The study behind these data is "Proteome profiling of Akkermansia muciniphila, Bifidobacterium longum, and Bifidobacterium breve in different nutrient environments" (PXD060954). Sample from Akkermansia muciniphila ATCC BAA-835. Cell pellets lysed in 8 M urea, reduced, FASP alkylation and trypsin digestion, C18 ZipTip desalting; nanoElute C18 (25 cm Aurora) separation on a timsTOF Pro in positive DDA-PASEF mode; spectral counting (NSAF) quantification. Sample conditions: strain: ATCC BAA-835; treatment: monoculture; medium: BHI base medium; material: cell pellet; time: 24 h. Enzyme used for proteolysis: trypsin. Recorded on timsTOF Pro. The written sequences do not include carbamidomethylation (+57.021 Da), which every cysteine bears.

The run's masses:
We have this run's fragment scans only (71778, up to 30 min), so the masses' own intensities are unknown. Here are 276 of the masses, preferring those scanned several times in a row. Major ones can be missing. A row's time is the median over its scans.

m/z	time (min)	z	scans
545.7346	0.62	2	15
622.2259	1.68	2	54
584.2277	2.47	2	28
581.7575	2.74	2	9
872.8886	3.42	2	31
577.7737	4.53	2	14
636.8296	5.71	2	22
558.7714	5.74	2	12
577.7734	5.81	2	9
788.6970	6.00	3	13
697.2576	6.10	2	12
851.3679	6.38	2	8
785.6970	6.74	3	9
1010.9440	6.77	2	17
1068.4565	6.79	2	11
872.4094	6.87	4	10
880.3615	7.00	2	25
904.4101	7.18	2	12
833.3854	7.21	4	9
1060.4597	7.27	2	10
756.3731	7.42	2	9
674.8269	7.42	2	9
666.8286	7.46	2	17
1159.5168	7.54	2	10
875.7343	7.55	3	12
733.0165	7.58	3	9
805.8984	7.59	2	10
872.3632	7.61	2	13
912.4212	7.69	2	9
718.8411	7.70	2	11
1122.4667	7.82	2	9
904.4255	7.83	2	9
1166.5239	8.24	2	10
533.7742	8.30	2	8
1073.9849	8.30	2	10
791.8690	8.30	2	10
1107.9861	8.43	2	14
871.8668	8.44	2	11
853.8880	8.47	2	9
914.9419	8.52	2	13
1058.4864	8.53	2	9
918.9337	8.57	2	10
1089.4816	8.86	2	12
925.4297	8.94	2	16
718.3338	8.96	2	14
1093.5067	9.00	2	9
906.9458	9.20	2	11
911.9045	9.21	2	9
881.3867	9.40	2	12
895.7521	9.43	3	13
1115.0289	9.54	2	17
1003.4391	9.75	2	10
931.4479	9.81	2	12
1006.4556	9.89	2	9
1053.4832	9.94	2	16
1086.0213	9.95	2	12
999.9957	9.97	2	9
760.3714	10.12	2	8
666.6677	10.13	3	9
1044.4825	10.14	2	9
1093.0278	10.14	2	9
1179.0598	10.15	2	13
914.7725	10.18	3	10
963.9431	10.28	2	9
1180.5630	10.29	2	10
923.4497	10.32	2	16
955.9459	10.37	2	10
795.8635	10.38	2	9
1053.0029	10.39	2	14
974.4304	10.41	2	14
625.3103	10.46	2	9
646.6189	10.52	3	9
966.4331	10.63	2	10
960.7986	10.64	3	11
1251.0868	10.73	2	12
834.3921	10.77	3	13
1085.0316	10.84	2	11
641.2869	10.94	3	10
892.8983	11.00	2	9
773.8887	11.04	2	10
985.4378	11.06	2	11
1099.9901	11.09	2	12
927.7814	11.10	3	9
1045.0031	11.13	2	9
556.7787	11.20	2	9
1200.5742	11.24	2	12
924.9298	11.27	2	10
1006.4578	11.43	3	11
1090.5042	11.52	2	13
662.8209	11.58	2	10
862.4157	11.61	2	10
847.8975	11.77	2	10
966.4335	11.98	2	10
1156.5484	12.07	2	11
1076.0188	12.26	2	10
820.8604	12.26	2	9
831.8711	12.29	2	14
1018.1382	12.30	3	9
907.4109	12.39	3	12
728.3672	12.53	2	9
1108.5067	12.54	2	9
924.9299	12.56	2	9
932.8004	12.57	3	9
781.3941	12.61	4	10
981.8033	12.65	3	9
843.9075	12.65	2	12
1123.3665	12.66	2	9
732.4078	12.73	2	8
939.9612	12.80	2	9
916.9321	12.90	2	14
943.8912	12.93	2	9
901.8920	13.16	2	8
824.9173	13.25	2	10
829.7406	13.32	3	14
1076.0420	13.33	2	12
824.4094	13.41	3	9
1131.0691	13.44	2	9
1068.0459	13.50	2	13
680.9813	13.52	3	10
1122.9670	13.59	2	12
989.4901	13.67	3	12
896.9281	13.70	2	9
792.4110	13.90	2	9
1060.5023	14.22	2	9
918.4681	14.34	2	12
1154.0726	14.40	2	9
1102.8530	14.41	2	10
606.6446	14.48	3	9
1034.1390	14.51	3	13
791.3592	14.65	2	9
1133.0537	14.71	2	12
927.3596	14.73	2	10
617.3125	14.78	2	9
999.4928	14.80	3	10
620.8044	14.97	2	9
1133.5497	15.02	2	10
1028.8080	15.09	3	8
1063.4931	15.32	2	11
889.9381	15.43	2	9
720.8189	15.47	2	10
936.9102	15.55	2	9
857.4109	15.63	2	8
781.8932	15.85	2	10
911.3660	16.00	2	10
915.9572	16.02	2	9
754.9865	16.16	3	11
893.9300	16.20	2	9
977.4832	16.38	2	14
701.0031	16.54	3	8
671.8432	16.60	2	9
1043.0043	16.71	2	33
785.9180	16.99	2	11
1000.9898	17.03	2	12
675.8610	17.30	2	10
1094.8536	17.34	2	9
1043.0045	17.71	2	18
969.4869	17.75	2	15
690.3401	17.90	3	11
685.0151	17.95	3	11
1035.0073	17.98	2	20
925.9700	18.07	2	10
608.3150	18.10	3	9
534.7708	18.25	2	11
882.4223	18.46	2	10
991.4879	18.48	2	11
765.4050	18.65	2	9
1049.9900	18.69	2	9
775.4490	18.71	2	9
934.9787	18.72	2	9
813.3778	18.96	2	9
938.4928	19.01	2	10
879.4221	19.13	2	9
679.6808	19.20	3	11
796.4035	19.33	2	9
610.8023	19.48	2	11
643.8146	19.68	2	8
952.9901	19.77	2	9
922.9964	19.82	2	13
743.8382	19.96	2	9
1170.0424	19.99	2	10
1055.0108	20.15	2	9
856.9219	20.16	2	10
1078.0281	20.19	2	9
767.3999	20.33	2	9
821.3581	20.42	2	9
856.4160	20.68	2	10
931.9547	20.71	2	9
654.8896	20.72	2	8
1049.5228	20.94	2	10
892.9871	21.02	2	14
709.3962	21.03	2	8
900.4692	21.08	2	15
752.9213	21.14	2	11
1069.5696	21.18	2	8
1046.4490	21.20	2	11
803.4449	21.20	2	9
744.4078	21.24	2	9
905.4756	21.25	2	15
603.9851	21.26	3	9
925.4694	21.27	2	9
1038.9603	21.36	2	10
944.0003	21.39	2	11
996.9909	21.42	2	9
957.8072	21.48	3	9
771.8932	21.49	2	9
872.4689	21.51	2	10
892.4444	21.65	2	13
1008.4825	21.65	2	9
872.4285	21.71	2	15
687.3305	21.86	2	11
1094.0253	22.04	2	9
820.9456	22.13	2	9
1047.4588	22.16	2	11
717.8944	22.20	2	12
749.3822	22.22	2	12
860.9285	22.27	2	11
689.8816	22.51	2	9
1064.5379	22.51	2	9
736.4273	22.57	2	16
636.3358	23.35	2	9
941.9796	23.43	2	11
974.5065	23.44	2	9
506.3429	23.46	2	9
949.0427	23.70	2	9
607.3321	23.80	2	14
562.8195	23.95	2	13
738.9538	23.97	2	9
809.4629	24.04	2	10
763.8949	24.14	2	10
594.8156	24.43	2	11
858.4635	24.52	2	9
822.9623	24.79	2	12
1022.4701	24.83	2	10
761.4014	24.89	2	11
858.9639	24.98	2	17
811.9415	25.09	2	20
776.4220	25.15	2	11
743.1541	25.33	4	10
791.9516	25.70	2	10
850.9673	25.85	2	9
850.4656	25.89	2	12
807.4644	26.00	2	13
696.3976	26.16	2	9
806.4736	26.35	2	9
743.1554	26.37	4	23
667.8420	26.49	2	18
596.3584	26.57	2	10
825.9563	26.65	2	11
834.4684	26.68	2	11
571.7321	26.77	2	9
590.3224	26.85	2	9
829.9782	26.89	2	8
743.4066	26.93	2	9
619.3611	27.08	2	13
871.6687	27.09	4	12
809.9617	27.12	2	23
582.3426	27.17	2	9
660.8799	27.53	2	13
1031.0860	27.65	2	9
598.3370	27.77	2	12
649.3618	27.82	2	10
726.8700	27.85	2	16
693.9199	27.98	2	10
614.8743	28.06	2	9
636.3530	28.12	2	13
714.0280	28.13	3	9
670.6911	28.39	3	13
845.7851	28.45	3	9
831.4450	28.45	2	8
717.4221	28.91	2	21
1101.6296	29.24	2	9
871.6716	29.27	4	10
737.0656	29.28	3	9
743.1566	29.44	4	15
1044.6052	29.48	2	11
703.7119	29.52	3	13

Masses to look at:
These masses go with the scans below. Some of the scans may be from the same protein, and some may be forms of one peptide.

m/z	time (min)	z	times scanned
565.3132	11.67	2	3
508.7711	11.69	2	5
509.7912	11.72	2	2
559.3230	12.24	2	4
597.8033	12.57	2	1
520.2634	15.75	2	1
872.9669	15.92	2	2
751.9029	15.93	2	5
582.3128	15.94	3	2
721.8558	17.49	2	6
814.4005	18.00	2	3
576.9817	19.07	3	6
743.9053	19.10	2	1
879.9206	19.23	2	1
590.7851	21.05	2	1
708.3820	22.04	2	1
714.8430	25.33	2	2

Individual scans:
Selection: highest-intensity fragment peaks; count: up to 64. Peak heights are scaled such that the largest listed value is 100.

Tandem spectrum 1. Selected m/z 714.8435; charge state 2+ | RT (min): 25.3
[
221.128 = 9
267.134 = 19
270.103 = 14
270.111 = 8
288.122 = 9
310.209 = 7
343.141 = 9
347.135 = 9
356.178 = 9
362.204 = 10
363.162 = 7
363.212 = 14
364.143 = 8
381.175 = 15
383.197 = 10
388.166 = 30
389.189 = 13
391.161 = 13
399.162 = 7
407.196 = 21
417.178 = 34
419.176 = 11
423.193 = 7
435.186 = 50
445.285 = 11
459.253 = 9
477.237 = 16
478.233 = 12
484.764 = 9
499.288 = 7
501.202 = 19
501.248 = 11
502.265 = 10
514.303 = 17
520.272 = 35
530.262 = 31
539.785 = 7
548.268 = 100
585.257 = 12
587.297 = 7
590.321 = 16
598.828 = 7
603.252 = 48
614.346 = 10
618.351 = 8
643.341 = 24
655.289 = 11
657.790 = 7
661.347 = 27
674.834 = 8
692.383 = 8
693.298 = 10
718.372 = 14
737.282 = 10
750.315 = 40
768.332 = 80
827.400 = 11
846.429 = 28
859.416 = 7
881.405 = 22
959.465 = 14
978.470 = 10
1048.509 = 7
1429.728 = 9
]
Sequence: ADTFLIGGAMANTF
Estimated probability: 0.99
Source protein: Phosphoglycerate kinase (pgk, B2UKW8)
Assignments:
- 548.268: b5
- 768.332: y8
- 435.186: b4
- 750.315: y8-H2O
- 520.272: a5
- 417.178: b4-H2O
- 530.262: b5-H2O
- 388.166: int(AMAN)
- 846.429: b9
- 661.347: b6
- 643.341: b6-H2O
- 881.405: y9
- 267.134: y2
- 381.175: y3
- 718.372: b7
- 959.465: b10-H2O
- 362.204: int(TFL)
- 693.298: y7-H2O
- 288.122: b3
- 270.111: b3-H2O
- 364.143: y3-NH3
- 363.162: y3-H2O
- 1048.509: b11

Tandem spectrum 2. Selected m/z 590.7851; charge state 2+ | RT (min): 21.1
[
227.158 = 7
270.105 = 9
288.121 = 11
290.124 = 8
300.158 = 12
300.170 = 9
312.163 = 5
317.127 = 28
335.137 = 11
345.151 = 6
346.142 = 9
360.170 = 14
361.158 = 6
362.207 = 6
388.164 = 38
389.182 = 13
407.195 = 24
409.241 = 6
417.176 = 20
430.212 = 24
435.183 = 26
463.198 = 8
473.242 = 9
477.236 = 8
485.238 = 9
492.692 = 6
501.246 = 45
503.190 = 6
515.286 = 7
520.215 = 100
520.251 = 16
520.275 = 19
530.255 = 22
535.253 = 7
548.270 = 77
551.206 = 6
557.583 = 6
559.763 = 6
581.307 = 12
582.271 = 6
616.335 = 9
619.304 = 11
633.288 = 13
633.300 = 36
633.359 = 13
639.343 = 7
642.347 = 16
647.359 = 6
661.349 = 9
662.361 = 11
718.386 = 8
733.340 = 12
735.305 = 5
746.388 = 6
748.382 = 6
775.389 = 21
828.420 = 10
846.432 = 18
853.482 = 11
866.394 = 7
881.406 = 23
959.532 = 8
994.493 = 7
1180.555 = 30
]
Compared with scan 1, the neutral mass is about 248.12 Da lighter. Recurring here: that scan's b3, b4, b5, b6, b7 and b9. Shifted by that mass: that scan's y8 to 520.215 (y6 here), y9 to 633.300 (y7 here).
Sequence: ADTFLIGGAMAN
Estimated probability: 0.99
Source protein: Phosphoglycerate kinase (pgk, B2UKW8)
Assignments:
- 520.215: y6
- 548.270: b5
- 388.164: y4-H2O
- 633.300: y7
- 1180.555: prec
- 317.127: y3-H2O
- 435.183: b4
- 530.255: b5-H2O
- 775.389: b8
- 417.176: b4-H2O
- 520.275: a5
- 846.432: b9
- 633.359: a6
- 288.121: b3
- 335.137: y3
- 828.420: b9-H2O
- 661.349: b6
- 270.105: b3-H2O
- 718.386: b7
- 463.198: y5
- 477.236: int(DTFL)
- 994.493: y10
- 746.388: y8
- 582.271: prec-NH3(2+)
- 503.190: y6-NH3
- 362.207: int(TFL)

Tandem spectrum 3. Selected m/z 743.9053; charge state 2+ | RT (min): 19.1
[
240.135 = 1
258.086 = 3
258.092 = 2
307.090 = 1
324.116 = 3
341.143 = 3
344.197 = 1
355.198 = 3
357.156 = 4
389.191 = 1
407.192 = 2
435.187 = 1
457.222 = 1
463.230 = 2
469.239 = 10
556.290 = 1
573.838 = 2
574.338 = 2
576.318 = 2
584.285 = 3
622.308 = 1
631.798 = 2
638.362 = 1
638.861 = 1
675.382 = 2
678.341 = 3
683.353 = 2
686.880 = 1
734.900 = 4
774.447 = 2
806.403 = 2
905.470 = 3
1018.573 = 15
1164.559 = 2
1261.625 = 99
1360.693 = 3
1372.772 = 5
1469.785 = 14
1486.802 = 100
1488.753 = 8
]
Sequence: NPEKPFVVIMGGAK
Estimated probability: 0.99
Source protein: Phosphoglycerate kinase (pgk, B2UKW8)
Assignments:
- 1486.802: prec
- 1018.573: y10
- 469.239: b4
- 1372.772: y13
- 734.900: prec-H2O(2+)
- 341.143: b3
- 324.116: b3-NH3
- 574.338: y11(2+) M+1
- 774.447: y8
- 675.382: y7
- 573.838: y11(2+)
- 463.230: y5
- 576.318: y6
- 638.861: y12(2+) M+1
- 638.362: y12(2+)
- 686.880: y13(2+)

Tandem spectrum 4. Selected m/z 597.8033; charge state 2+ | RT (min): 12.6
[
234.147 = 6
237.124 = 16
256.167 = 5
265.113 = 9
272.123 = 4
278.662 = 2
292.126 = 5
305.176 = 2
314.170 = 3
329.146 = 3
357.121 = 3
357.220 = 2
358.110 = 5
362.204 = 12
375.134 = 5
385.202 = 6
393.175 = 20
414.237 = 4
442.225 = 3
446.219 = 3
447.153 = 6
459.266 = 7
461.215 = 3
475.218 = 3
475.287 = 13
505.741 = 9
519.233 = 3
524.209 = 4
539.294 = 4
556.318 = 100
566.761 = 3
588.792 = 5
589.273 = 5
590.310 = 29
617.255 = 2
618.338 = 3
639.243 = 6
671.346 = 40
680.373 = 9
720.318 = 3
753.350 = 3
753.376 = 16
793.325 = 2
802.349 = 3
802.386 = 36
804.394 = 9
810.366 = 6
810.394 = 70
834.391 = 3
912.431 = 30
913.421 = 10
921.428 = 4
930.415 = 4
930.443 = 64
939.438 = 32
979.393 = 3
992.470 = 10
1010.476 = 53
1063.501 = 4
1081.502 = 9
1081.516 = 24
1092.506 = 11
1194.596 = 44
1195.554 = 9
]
Sequence: LAAEGYDLGASK
Estimated probability: 0.99
Source protein: Phosphoglycerate kinase (pgk, B2UKW8)
Assignments:
- 810.394: y8
- 1010.476: y10
- 1194.596: prec
- 939.438: y9
- 590.310: y6
- 1081.516: y11
- 753.376: y7
- 475.287: y5
- 362.204: y4
- 992.470: y10-H2O
- 505.741: y10(2+)
- 385.202: b4
- 234.147: y2
- 588.792: prec-H2O(2+)
- 256.167: b3
- 1063.501: y11-H2O
- 272.123: int(AAE)
- 921.428: y9-H2O
- 720.318: b7
- 329.146: int(AAEG)
- 461.215: y9-H2O(2+)
- 442.225: b5
- 305.176: y3

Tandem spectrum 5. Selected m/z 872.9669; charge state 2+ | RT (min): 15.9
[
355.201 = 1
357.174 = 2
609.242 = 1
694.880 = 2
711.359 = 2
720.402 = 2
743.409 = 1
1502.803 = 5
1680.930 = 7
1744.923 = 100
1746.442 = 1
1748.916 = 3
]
Sequence: LENPEKPFVVIM(+15.99)GGAK
Estimated probability: 0.60
Source protein: Phosphoglycerate kinase (pgk, B2UKW8), if the peptide is right
Assignments:
- 1744.923: prec
- 1502.803: y14
- 711.359: b6
- 694.880: y13(2+)
- 357.174: b3

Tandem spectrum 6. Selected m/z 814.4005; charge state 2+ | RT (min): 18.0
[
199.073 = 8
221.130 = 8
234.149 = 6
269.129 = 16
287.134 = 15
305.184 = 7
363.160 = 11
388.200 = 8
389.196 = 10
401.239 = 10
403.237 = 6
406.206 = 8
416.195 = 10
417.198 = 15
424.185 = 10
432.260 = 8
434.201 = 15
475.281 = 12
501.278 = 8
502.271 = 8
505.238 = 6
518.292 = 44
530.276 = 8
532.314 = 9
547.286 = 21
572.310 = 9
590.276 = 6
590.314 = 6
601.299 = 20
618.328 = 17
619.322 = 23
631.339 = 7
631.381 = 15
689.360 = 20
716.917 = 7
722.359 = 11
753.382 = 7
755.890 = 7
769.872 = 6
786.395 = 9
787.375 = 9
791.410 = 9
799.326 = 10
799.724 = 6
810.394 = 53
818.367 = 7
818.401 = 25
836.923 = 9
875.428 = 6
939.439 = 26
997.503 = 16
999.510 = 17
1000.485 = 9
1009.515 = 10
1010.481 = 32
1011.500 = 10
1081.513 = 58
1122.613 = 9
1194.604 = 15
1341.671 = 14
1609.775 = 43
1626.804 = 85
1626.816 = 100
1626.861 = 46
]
Against scan 4, the neutral mass is about 433.19 Da heavier. Recurring here: scan 4's y3, y5, y6, y7, y8, y9, y10 and y11. Shifted by that mass: scan 4's b3 to 689.360 (b7 here), b4 to 818.401 (b8 here), b5 to 875.428 (b9 here).
Sequence: ANTFLAAEGYDLGASK
Estimated probability: 0.99
Source protein: Phosphoglycerate kinase (pgk, B2UKW8)
Assignments:
- 1081.513: y11
- 810.394: y8
- 1010.481: y10
- 939.439: y9
- 818.401: b8
- 547.286: b5
- 601.299: b6-NH3
- 689.360: b7
- 618.328: b6
- 269.129: b3-H2O
- 287.134: b3
- 434.201: b4
- 1194.604: y12
- 1341.671: y13
- 475.281: y5
- 416.195: b4-H2O
- 572.310: y6-H2O
- 406.206: a4
- 305.184: y3
- 753.382: y7
- 590.314: y6
- 769.872: y15-H2O(2+)
- 403.237: int(FLAA)
- 875.428: b9
- 234.149: y2

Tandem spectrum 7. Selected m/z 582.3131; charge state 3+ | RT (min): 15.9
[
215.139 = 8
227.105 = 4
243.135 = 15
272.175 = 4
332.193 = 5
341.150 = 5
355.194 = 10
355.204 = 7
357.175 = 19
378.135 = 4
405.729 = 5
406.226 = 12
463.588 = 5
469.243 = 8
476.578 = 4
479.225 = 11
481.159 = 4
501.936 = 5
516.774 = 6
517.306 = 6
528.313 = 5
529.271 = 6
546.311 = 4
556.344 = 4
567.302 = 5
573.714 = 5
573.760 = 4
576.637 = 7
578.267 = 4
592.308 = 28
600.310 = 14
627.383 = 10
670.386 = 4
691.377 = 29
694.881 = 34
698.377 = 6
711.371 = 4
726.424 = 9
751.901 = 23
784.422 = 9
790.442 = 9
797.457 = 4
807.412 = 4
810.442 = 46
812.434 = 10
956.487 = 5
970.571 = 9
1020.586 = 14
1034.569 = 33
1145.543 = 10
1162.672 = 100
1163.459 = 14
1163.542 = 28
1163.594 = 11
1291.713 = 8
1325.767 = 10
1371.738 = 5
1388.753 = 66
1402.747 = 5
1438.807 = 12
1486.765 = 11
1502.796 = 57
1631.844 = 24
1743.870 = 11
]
Sequence: LENPEKPFVVIM(+15.99)GGAK
Estimated probability: 0.99
Source protein: Phosphoglycerate kinase (pgk, B2UKW8)
Assignments:
- 1162.672: y11
- 1388.753: y13
- 1502.796: y14
- 694.881: y13(2+)
- 1034.569: y10
- 691.377: y7
- 592.308: y6
- 1631.844: y15
- 751.901: y14(2+)
- 357.175: b3
- 243.135: b2
- 1438.807: y14-CH4SO
- 479.225: y5
- 627.383: y7-CH4SO
- 355.194: int(PEK)
- 790.442: y8
- 970.571: y10-CH4SO
- 215.139: a2
- 469.243: b8-H2O(2+)
- 1291.713: y12
- 576.637: prec-NH3(3+)
- 698.377: b12-H2O(2+)
- 528.313: y6-CH4SO
- 1371.738: y13-NH3
- 463.588: y13(3+)
- 332.193: y4
- 711.371: b6
- 807.412: y15-H2O(2+)
- 556.344: int(PFVVI)

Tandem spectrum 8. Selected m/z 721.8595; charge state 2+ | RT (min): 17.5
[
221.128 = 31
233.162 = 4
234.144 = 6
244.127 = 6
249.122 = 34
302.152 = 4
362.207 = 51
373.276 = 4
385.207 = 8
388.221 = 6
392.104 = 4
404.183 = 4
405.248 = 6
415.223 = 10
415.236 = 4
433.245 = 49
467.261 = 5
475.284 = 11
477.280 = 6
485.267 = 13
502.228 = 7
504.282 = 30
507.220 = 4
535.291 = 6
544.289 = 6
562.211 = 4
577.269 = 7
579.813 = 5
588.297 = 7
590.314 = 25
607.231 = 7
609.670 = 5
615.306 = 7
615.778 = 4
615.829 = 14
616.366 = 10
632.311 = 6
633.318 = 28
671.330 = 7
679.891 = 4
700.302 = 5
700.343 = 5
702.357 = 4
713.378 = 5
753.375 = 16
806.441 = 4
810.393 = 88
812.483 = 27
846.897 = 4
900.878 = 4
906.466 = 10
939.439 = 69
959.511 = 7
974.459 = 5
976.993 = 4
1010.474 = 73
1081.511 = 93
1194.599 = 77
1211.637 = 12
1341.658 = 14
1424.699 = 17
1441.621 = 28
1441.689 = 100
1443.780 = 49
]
Against scan 6, this peptide measures about 185.08 Da lighter. The peaks in common include that scan's y5, y6, y7, y8, y9, y10, y12 and y13. Shifted by that mass: that scan's b4 to 249.122 (b2 here), b5 to 362.207 (b3 here), b6 to 433.245 (b4 here), b7 to 504.282 (b5 here), b8 to 633.318 (b6 here).
Sequence: TFLAAEGYDLGASK
Estimated probability: 0.99
Source protein: Phosphoglycerate kinase (pgk, B2UKW8)
Assignments:
- 1081.511: b10
- 810.393: y8
- 1194.599: y12
- 1010.474: y10
- 939.439: y9
- 362.207: b3
- 433.245: b4
- 249.122: b2
- 221.128: a2
- 504.282: b5
- 633.318: b6
- 590.314: y6
- 753.375: y7
- 1341.658: y13
- 475.284: y5
- 385.207: int(LAAE)
- 615.306: b6-H2O
- 671.330: y13(2+)
- 405.248: a4
- 234.144: y2
- 415.236: b4-H2O

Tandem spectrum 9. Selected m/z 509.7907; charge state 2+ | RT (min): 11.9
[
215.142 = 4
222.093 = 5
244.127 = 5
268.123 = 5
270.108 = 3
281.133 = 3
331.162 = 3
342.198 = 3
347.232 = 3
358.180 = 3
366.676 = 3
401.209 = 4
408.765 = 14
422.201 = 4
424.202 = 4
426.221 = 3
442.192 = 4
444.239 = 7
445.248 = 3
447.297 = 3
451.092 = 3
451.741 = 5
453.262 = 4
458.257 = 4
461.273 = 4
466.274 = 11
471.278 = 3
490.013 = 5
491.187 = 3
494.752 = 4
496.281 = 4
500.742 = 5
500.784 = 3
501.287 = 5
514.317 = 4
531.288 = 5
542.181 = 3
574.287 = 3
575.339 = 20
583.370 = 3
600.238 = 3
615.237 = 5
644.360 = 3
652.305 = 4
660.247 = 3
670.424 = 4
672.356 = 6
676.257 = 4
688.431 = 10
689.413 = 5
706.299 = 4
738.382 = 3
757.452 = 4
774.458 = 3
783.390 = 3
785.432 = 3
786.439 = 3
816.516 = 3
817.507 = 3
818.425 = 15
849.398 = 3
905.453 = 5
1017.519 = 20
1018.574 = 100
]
Sequence: SDKIEVLSK
Estimated probability: 0.99
Source protein: Phosphoglycerate kinase (pgk, B2UKW8)
Assignments:
- 1018.574: prec
- 575.339: y5
- 408.765: y7(2+)
- 466.274: y8(2+)
- 688.431: y6
- 444.239: b4
- 672.356: b6
- 501.287: prec-NH3(2+)
- 670.424: y6-H2O
- 215.142: y4-NH3(2+)
- 816.516: y7
- 347.232: y3
- 500.784: prec-H2O(2+)
- 331.162: b3
- 644.360: a6
- 785.432: b7

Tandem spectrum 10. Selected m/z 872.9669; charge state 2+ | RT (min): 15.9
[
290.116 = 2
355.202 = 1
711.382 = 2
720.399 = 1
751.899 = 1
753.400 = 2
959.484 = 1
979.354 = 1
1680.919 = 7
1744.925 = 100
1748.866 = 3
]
Sequence: LENPEKPFVVIM(+15.99)GGAK
Estimated probability: 0.60
Source protein: Phosphoglycerate kinase (pgk, B2UKW8), if the peptide is right
Assignments:
- 1744.925: prec
- 751.899: y14(2+)

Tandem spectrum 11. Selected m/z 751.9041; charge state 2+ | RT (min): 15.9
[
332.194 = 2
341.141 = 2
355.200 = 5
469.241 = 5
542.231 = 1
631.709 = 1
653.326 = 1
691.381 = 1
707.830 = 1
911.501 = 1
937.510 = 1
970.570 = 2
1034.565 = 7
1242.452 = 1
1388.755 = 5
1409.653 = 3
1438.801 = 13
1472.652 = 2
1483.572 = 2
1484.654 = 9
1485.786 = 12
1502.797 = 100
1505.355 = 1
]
Compared with scan 3, the neutral mass is about 16.00 Da heavier. Shared peaks include scan 3's b3 and b4. Shifted by that mass: that scan's y7 to 691.381, y10 to 1034.565, y13 to 1388.755.
Sequence: NPEKPFVVIM(+15.99)GGAK
Estimated probability: 0.90
Source protein: Phosphoglycerate kinase (pgk, B2UKW8)
Assignments:
- 1502.797: prec
- 1034.565: y10
- 469.241: b4
- 1388.755: y13
- 332.194: y4
- 341.141: b3
- 970.570: y10-CH4SO
- 911.501: b8
- 691.381: y7
- 937.510: y9

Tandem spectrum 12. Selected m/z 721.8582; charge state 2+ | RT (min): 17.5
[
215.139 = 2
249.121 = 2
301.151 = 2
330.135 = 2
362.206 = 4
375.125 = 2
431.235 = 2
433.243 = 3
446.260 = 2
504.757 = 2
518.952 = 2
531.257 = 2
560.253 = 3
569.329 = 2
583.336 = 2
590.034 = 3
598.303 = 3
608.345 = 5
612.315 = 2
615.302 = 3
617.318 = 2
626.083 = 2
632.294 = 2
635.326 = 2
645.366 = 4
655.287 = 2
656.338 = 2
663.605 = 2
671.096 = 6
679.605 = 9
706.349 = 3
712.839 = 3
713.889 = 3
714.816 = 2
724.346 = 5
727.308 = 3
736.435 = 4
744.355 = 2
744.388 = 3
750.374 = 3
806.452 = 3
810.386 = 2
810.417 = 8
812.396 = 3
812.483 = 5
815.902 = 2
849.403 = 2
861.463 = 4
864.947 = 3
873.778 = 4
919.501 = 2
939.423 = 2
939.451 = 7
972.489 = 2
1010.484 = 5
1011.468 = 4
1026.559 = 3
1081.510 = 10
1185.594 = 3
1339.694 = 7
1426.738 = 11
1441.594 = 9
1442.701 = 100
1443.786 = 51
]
Same precursor as scan 8 and at about the same time. Recurring here: scan 8's b2, b3, b4, b10, y8, y9 and y10.
Sequence: TFLAAEGYDLGASK
Estimated probability: 0.75
Source protein: Phosphoglycerate kinase (pgk, B2UKW8), if the peptide is right
Assignments:
- 1081.510: b10
- 939.451: y9
- 1010.484: y10
- 362.206: b3
- 433.243: b4
- 615.302: b6-H2O
- 249.121: b2
- 810.386: y8

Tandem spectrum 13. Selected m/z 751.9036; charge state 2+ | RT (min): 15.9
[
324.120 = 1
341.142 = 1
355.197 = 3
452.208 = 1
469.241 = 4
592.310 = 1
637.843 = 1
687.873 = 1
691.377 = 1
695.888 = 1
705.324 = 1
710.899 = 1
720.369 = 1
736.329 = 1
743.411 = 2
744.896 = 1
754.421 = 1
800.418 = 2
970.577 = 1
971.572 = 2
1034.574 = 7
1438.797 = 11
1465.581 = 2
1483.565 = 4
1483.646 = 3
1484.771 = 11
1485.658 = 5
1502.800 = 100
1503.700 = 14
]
The same precursor as scan 11 and at about the same time. Recurring here: that scan's b3, b4, y7 and y10.
Sequence: NPEKPFVVIM(+15.99)GGAK
Estimated probability: 0.90
Source protein: Phosphoglycerate kinase (pgk, B2UKW8)
Assignments:
- 1502.800: prec
- 1034.574: y10
- 469.241: b4
- 592.310: y6
- 691.377: y7
- 324.120: b3-NH3
- 637.843: y12-NH3(2+)
- 452.208: b4-NH3
- 341.142: b3

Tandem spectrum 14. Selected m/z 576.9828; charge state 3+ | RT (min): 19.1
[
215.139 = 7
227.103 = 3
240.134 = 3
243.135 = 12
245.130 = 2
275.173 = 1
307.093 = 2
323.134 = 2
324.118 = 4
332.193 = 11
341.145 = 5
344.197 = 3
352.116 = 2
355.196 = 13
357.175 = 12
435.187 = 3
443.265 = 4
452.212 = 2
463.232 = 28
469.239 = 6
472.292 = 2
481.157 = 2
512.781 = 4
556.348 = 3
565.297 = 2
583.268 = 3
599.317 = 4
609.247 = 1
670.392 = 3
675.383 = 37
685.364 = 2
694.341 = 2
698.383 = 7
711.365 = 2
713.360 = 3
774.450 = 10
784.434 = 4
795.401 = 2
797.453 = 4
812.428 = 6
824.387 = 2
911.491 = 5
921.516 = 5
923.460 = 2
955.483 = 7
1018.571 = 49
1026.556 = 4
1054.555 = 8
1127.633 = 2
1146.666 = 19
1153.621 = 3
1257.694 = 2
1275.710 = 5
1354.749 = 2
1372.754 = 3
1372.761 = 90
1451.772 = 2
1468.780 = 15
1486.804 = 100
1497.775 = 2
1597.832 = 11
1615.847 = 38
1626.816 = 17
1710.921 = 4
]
Compared with scan 7, this peptide measures about 15.99 Da lighter. Shared peaks include scan 7's b2, b3, b6 and y4. Moved by the same mass: scan 7's y5 to 463.232, y7 to 675.383, y8 to 774.450, y10 to 1018.571, y11 to 1146.666.
Sequence: LENPEKPFVVIMGGAK
Estimated probability: 0.99
Source protein: Phosphoglycerate kinase (pgk, B2UKW8)
Assignments:
- 1486.804: y14
- 1372.761: y13
- 1018.571: y10
- 1615.847: y15
- 675.383: y7
- 463.232: y5
- 1146.666: y11
- 1468.780: y14-H2O
- 355.196: int(PEK)
- 243.135: b2
- 357.175: b3
- 1597.832: y15-H2O
- 332.193: y4
- 774.450: y8
- 1054.555: b9
- 215.139: a2
- 698.383: int(PEKPFV)
- 955.483: b8
- 469.239: b8-H2O(2+)
- 921.516: y9
- 341.145: int(ENP)
- 1275.710: y12
- 443.265: int(PFVV)
- 599.317: int(PEKPF)
- 1026.556: a9
- 344.197: int(PFV)
- 227.103: int(PE)
- 556.348: int(PFVVI)
- 583.268: b5
- 1153.621: b10
- 245.130: int(IM)
- 1257.694: y12-H2O
- 711.365: b6
- 472.292: int(KPFV)
- 694.341: b6-NH3
- 323.134: int(ENP-H2O)
- 1354.749: y13-H2O
- 275.173: y3

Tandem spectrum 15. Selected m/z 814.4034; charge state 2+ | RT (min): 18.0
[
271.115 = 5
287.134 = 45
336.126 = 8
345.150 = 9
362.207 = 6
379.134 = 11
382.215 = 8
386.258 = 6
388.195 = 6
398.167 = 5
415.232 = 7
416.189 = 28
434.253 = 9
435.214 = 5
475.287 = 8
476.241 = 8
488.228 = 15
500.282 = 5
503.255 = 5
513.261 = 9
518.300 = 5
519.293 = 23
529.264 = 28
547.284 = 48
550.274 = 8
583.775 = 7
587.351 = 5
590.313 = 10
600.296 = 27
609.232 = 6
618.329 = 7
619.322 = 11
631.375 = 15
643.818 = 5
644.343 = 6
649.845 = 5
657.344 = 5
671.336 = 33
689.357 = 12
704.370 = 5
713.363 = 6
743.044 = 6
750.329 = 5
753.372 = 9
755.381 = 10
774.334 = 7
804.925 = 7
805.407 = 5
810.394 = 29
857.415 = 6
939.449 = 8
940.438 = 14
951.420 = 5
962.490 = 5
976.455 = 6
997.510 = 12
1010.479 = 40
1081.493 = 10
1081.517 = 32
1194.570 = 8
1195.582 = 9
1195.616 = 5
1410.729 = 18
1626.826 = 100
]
The same precursor as scan 6 and at about the same time. The peaks in common include scan 6's b7, y5, y6, y7, y8, y9, y10 and y11.
Sequence: ANTFLAAEGYDLGASK
Estimated probability: 0.99
Source protein: Phosphoglycerate kinase (pgk, B2UKW8)
Assignments:
- 547.284: b5
- 287.134: b3
- 1010.479: y10
- 671.336: y13(2+)
- 1081.517: y11
- 810.394: y8
- 416.189: b4-H2O
- 519.293: a5
- 689.357: b7
- 590.313: y6
- 753.372: y7
- 475.287: y5
- 939.449: y9
- 618.329: b6
- 857.415: b9-H2O
- 362.207: y4
- 805.407: prec-H2O(2+)

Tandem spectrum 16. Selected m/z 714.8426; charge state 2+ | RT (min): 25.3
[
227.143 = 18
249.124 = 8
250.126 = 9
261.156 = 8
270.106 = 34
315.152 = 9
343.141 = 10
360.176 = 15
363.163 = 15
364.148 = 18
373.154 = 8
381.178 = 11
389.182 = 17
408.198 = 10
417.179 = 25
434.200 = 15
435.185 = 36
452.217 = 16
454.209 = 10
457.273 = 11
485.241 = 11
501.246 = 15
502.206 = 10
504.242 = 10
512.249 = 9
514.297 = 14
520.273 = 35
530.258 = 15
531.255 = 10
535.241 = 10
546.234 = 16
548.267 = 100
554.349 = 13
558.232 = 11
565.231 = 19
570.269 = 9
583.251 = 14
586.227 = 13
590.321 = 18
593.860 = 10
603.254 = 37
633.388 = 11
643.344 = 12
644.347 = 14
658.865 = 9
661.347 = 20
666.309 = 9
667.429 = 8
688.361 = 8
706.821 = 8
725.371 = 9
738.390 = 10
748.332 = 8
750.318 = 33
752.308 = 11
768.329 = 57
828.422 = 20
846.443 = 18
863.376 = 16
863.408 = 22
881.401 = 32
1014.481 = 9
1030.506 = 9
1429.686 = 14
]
The same precursor as scan 1 and at about the same time. Recurring here: that scan's b4, b5, b6, b9, y3, y8 and y9.
Sequence: ADTFLIGGAMANTF
Estimated probability: 0.90
Source protein: Phosphoglycerate kinase (pgk, B2UKW8)
Assignments:
- 548.267: b5
- 768.329: y8
- 435.185: b4
- 520.273: a5
- 270.106: b3-H2O
- 750.318: y8-H2O
- 881.401: y9
- 417.179: b4-H2O
- 863.408: y9-H2O
- 661.347: b6
- 828.422: b9-H2O
- 565.231: y5-H2O
- 364.148: y3-NH3
- 846.443: b9
- 452.217: y4
- 434.200: y4-H2O
- 530.258: b5-H2O
- 363.163: y3-H2O
- 583.251: y5
- 643.344: b6-H2O
- 381.178: y3
- 1030.506: b11-H2O
- 261.156: int(FL)
- 249.124: y2-H2O

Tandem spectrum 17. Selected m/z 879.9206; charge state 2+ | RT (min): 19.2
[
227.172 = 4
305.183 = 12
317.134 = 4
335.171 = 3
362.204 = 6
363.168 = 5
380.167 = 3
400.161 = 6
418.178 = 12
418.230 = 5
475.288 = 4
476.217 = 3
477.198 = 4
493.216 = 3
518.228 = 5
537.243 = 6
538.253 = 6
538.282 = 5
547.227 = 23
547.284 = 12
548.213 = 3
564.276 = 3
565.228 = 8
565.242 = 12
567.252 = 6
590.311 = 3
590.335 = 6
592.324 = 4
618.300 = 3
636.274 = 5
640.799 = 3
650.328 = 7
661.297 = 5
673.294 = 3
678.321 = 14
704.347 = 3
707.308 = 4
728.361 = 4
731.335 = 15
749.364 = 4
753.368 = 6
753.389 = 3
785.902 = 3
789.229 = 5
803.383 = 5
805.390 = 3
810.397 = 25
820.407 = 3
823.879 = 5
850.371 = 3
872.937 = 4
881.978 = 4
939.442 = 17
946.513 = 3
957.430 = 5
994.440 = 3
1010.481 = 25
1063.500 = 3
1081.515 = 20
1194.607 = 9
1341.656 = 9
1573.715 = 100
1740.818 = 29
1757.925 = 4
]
Against scan 15, this peptide measures about 131.03 Da heavier. Shared peaks include scan 15's y4, y5, y6, y7, y8, y9, y10 and y11. Shifted by that mass: scan 15's b3 to 418.178 (b4 here), b5 to 678.321 (b6 here), b6 to 749.364 (b7 here), b7 to 820.407 (b8 here).
Sequence: MANTFLAAEGYDLGASK
Estimated probability: 0.99
Source protein: Phosphoglycerate kinase (pgk, B2UKW8)
Assignments:
- 1010.481: y10
- 810.397: y8
- 547.227: b5-H2O
- 1081.515: y11
- 939.442: y9
- 678.321: b6
- 418.178: b4
- 305.183: y3
- 565.242: b5
- 1341.656: y13
- 1194.607: y12
- 362.204: y4
- 753.368: y7
- 400.161: b4-H2O
- 363.168: int(NTF)
- 661.297: b6-NH3
- 803.383: b8-NH3
- 475.288: y5
- 749.364: b7
- 590.311: y6
- 1063.500: y11-H2O
- 548.213: b5-NH3
- 805.390: y16-H2O(2+)
- 820.407: b8

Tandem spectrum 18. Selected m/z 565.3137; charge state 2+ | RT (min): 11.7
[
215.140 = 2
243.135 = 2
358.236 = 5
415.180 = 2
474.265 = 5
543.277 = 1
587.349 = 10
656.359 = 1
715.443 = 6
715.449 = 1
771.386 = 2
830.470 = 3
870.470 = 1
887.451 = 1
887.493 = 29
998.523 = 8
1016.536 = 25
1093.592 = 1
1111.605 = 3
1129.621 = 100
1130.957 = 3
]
Sequence: IEGDKLDLAR
Estimated probability: 0.99
Source protein: Phosphoglycerate kinase (pgk, B2UKW8)
Assignments:
- 1129.621: prec
- 887.493: y8
- 1016.536: y9
- 587.349: y5
- 998.523: y9-H2O
- 474.265: y4
- 830.470: y7
- 771.386: b7
- 215.140: a2
- 243.135: b2
- 415.180: b4
- 656.359: b6
- 870.470: y8-NH3
- 543.277: b5
- 715.449: y6

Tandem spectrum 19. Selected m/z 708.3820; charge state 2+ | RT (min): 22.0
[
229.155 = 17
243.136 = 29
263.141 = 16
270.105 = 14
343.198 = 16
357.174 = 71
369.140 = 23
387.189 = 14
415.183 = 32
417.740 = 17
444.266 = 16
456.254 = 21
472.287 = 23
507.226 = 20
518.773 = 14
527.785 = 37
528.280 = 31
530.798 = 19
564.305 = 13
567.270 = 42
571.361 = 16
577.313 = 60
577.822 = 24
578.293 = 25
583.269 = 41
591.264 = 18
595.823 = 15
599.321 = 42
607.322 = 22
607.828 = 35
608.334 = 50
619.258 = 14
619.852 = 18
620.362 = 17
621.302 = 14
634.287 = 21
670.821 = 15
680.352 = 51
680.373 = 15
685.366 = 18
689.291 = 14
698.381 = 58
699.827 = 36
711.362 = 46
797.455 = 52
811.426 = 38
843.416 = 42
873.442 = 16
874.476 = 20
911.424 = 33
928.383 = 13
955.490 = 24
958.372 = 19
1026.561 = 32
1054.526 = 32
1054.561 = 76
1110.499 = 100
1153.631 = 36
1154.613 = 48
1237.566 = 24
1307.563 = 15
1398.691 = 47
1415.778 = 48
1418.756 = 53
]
Against scan 14, this peptide measures about 313.18 Da lighter. Shared peaks include scan 14's b2, b3, b5, b6, b8, b9 and b10.
Sequence: LENPEKPFVVIM
Estimated probability: 0.99
Source protein: Phosphoglycerate kinase (pgk, B2UKW8)
Assignments:
- 1054.561: b9
- 357.174: b3
- 577.313: b10(2+)
- 698.381: int(PEKPFV)
- 711.362: b6
- 599.321: int(PEKPF)
- 583.269: b5
- 527.785: b9(2+)
- 1153.631: b10
- 1026.561: a9
- 243.136: b2
- 955.490: b8
- 263.141: y2
- 518.773: b9-H2O(2+)

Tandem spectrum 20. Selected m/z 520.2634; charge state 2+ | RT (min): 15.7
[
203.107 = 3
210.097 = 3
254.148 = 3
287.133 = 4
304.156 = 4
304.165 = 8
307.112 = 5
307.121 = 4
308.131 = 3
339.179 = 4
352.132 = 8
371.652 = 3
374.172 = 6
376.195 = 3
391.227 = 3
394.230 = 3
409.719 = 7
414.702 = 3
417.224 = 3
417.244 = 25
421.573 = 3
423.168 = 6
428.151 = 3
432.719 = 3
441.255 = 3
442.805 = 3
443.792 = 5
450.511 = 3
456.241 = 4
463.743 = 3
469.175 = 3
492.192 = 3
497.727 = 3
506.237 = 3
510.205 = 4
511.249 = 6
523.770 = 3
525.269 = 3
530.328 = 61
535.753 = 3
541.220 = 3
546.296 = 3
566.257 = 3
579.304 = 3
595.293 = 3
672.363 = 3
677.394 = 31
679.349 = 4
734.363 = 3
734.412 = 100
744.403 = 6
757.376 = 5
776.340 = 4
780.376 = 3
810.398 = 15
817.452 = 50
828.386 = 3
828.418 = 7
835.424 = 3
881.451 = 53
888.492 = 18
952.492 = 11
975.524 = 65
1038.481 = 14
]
Sequence: SAM(+15.99)GFLIER
Estimated probability: 0.99
Source protein: Phosphoglycerate kinase (pgk, B2UKW8)
Assignments:
- 734.412: y6
- 530.328: y4
- 881.451: y7
- 817.452: y7-CH4SO
- 677.394: y5
- 417.244: y3
- 888.492: y8-CH4SO
- 952.492: y8
- 304.165: y2
- 352.132: int(M(+15.99)GF)
- 423.168: int(AM(+15.99)GF)
- 287.133: y2-NH3
- 510.205: b5
- 432.719: y7-NH3(2+)
- 492.192: b5-H2O

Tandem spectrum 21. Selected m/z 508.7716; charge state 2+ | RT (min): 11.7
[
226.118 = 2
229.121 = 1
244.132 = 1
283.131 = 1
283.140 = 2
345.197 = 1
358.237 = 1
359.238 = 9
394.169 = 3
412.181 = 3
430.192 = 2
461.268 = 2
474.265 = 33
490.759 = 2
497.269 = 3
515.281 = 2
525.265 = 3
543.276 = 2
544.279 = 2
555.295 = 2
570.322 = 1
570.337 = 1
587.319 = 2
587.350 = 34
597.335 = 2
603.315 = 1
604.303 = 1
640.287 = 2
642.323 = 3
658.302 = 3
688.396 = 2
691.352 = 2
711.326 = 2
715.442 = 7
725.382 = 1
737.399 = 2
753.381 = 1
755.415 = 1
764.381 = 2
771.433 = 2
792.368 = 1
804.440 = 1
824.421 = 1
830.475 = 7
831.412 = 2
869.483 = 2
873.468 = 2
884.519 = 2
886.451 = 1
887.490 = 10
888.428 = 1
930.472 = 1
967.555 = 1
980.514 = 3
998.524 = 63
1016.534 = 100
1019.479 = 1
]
Relative to scan 18, this peptide measures about 113.08 Da lighter. Recurring here: that scan's y4, y5, y6, y7 and y8. Shifted by that mass: scan 18's b5 to 430.192 (b4 here), b6 to 543.276 (b5 here), b7 to 658.302 (b6 here).
Sequence: EGDKLDLAR
Estimated probability: 0.99
Source protein: Phosphoglycerate kinase (pgk, B2UKW8)
Assignments:
- 1016.534: prec
- 587.350: y5
- 474.265: y4
- 887.490: y8
- 359.238: y3
- 715.442: y6
- 830.475: y7
- 412.181: b4-H2O
- 525.265: b5-H2O
- 658.302: b6
- 640.287: b6-H2O
- 515.281: a5
- 869.483: y8-H2O
- 543.276: b5
- 430.192: b4
- 753.381: b7-H2O
- 229.121: y4-NH3(2+)
- 570.322: y5-NH3

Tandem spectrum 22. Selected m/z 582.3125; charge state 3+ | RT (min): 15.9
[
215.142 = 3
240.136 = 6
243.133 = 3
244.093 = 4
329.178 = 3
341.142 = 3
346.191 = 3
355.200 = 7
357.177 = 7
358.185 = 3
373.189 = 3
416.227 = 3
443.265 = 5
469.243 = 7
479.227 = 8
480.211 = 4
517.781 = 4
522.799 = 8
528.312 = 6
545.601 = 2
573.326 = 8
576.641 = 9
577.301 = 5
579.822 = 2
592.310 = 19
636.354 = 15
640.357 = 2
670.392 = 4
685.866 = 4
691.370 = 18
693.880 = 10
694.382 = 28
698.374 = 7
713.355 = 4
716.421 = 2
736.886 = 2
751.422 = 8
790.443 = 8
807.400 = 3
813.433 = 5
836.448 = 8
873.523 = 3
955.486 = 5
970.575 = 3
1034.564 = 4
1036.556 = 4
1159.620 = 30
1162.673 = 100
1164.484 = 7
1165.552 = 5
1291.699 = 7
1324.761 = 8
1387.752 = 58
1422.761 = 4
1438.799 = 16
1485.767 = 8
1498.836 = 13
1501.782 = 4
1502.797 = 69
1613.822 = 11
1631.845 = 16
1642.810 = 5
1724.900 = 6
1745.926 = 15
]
Same precursor as scan 7 and at about the same time. Shared peaks include scan 7's y6, y7, y8, y10, y11, y12, y14 and y15.
Sequence: LENPEKPFVVIM(+15.99)GGAK
Estimated probability: 0.99
Source protein: Phosphoglycerate kinase (pgk, B2UKW8)
Assignments:
- 1162.673: y11
- 1502.797: y14
- 592.310: y6
- 691.370: y7
- 1631.845: y15
- 1438.799: y14-CH4SO
- 1613.822: y15-H2O
- 576.641: prec-NH3(3+)
- 479.227: y5
- 573.326: y11-NH3(2+)
- 1485.767: y14-NH3
- 1324.761: y13-CH4SO
- 790.443: y8
- 357.177: b3
- 469.243: b8-H2O(2+)
- 1291.699: y12
- 698.374: b12-H2O(2+)
- 528.312: y6-CH4SO
- 955.486: b8
- 443.265: int(PFVV)
- 517.781: y10(2+)
- 244.093: int(EN)
- 1034.564: y10
- 685.866: y13-H2O(2+)
- 1036.556: b9-H2O
- 329.178: a3
- 341.142: int(ENP)
- 215.142: a2
- 346.191: y7(2+)
- 243.133: b2

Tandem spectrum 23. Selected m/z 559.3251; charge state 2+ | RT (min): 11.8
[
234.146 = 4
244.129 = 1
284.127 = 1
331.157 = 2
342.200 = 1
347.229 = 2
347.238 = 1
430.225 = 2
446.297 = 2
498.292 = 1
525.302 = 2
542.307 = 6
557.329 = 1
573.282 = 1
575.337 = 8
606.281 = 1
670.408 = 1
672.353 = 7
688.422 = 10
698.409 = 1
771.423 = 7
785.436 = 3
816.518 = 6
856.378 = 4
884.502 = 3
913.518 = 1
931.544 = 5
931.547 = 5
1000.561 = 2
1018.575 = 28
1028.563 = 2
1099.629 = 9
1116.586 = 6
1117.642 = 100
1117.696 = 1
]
Relative to scan 9, the neutral mass is about 99.07 Da heavier. Shared peaks include that scan's y3, y5, y6 and y7. Moved by the same mass: that scan's b3 to 430.225 (b4 here), b6 to 771.423 (b7 here), b7 to 884.502 (b8 here).
Sequence: VSDKIEVLSK
Estimated probability: 0.99
Source protein: Phosphoglycerate kinase (pgk, B2UKW8)
Assignments:
- 1117.642: prec
- 1018.575: y9
- 688.422: y6
- 575.337: y5
- 672.353: b6
- 771.423: b7
- 816.518: y7
- 931.547: y8
- 234.146: y2
- 884.502: b8
- 446.297: y4
- 1000.561: y9-H2O
- 430.225: b4
- 525.302: b5-H2O
- 347.229: y3
- 557.329: y5-H2O
- 284.127: b3-H2O
- 342.200: int(IEV)
- 670.408: y6-H2O

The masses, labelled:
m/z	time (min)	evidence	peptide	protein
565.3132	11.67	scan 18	IEGDKLDLAR	pgk
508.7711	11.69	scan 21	EGDKLDLAR	pgk
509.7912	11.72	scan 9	SDKIEVLSK	pgk
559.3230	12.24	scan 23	VSDKIEVLSK	pgk
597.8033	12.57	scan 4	LAAEGYDLGASK	pgk
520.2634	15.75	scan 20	SAM(+15.99)GFLIER	pgk
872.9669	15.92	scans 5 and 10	LENPEKPFVVIM(+15.99)GGAK (uncertain)	pgk, if the peptide is right
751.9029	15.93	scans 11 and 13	NPEKPFVVIM(+15.99)GGAK	pgk
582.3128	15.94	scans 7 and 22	LENPEKPFVVIM(+15.99)GGAK	pgk
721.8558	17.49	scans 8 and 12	TFLAAEGYDLGASK	pgk
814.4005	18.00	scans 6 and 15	ANTFLAAEGYDLGASK	pgk
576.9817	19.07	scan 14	LENPEKPFVVIMGGAK	pgk
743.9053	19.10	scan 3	NPEKPFVVIMGGAK	pgk
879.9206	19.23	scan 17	MANTFLAAEGYDLGASK	pgk
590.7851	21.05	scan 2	ADTFLIGGAMAN	pgk
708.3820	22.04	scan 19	LENPEKPFVVIM	pgk
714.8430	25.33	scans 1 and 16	ADTFLIGGAMANTF	pgk

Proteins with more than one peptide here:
- Scans 1, 2, 3, 4, 6, 7, 8, 9, 11, 13, 14, 15, 16, 17, 18, 19, 20, 21, 22 and 23: 14 peptides of Phosphoglycerate kinase (pgk, B2UKW8). These scans cover residues 166-174, 183-208 and 213-248 of its 403 residues. Scans 5, 10 and 12 may belong here too.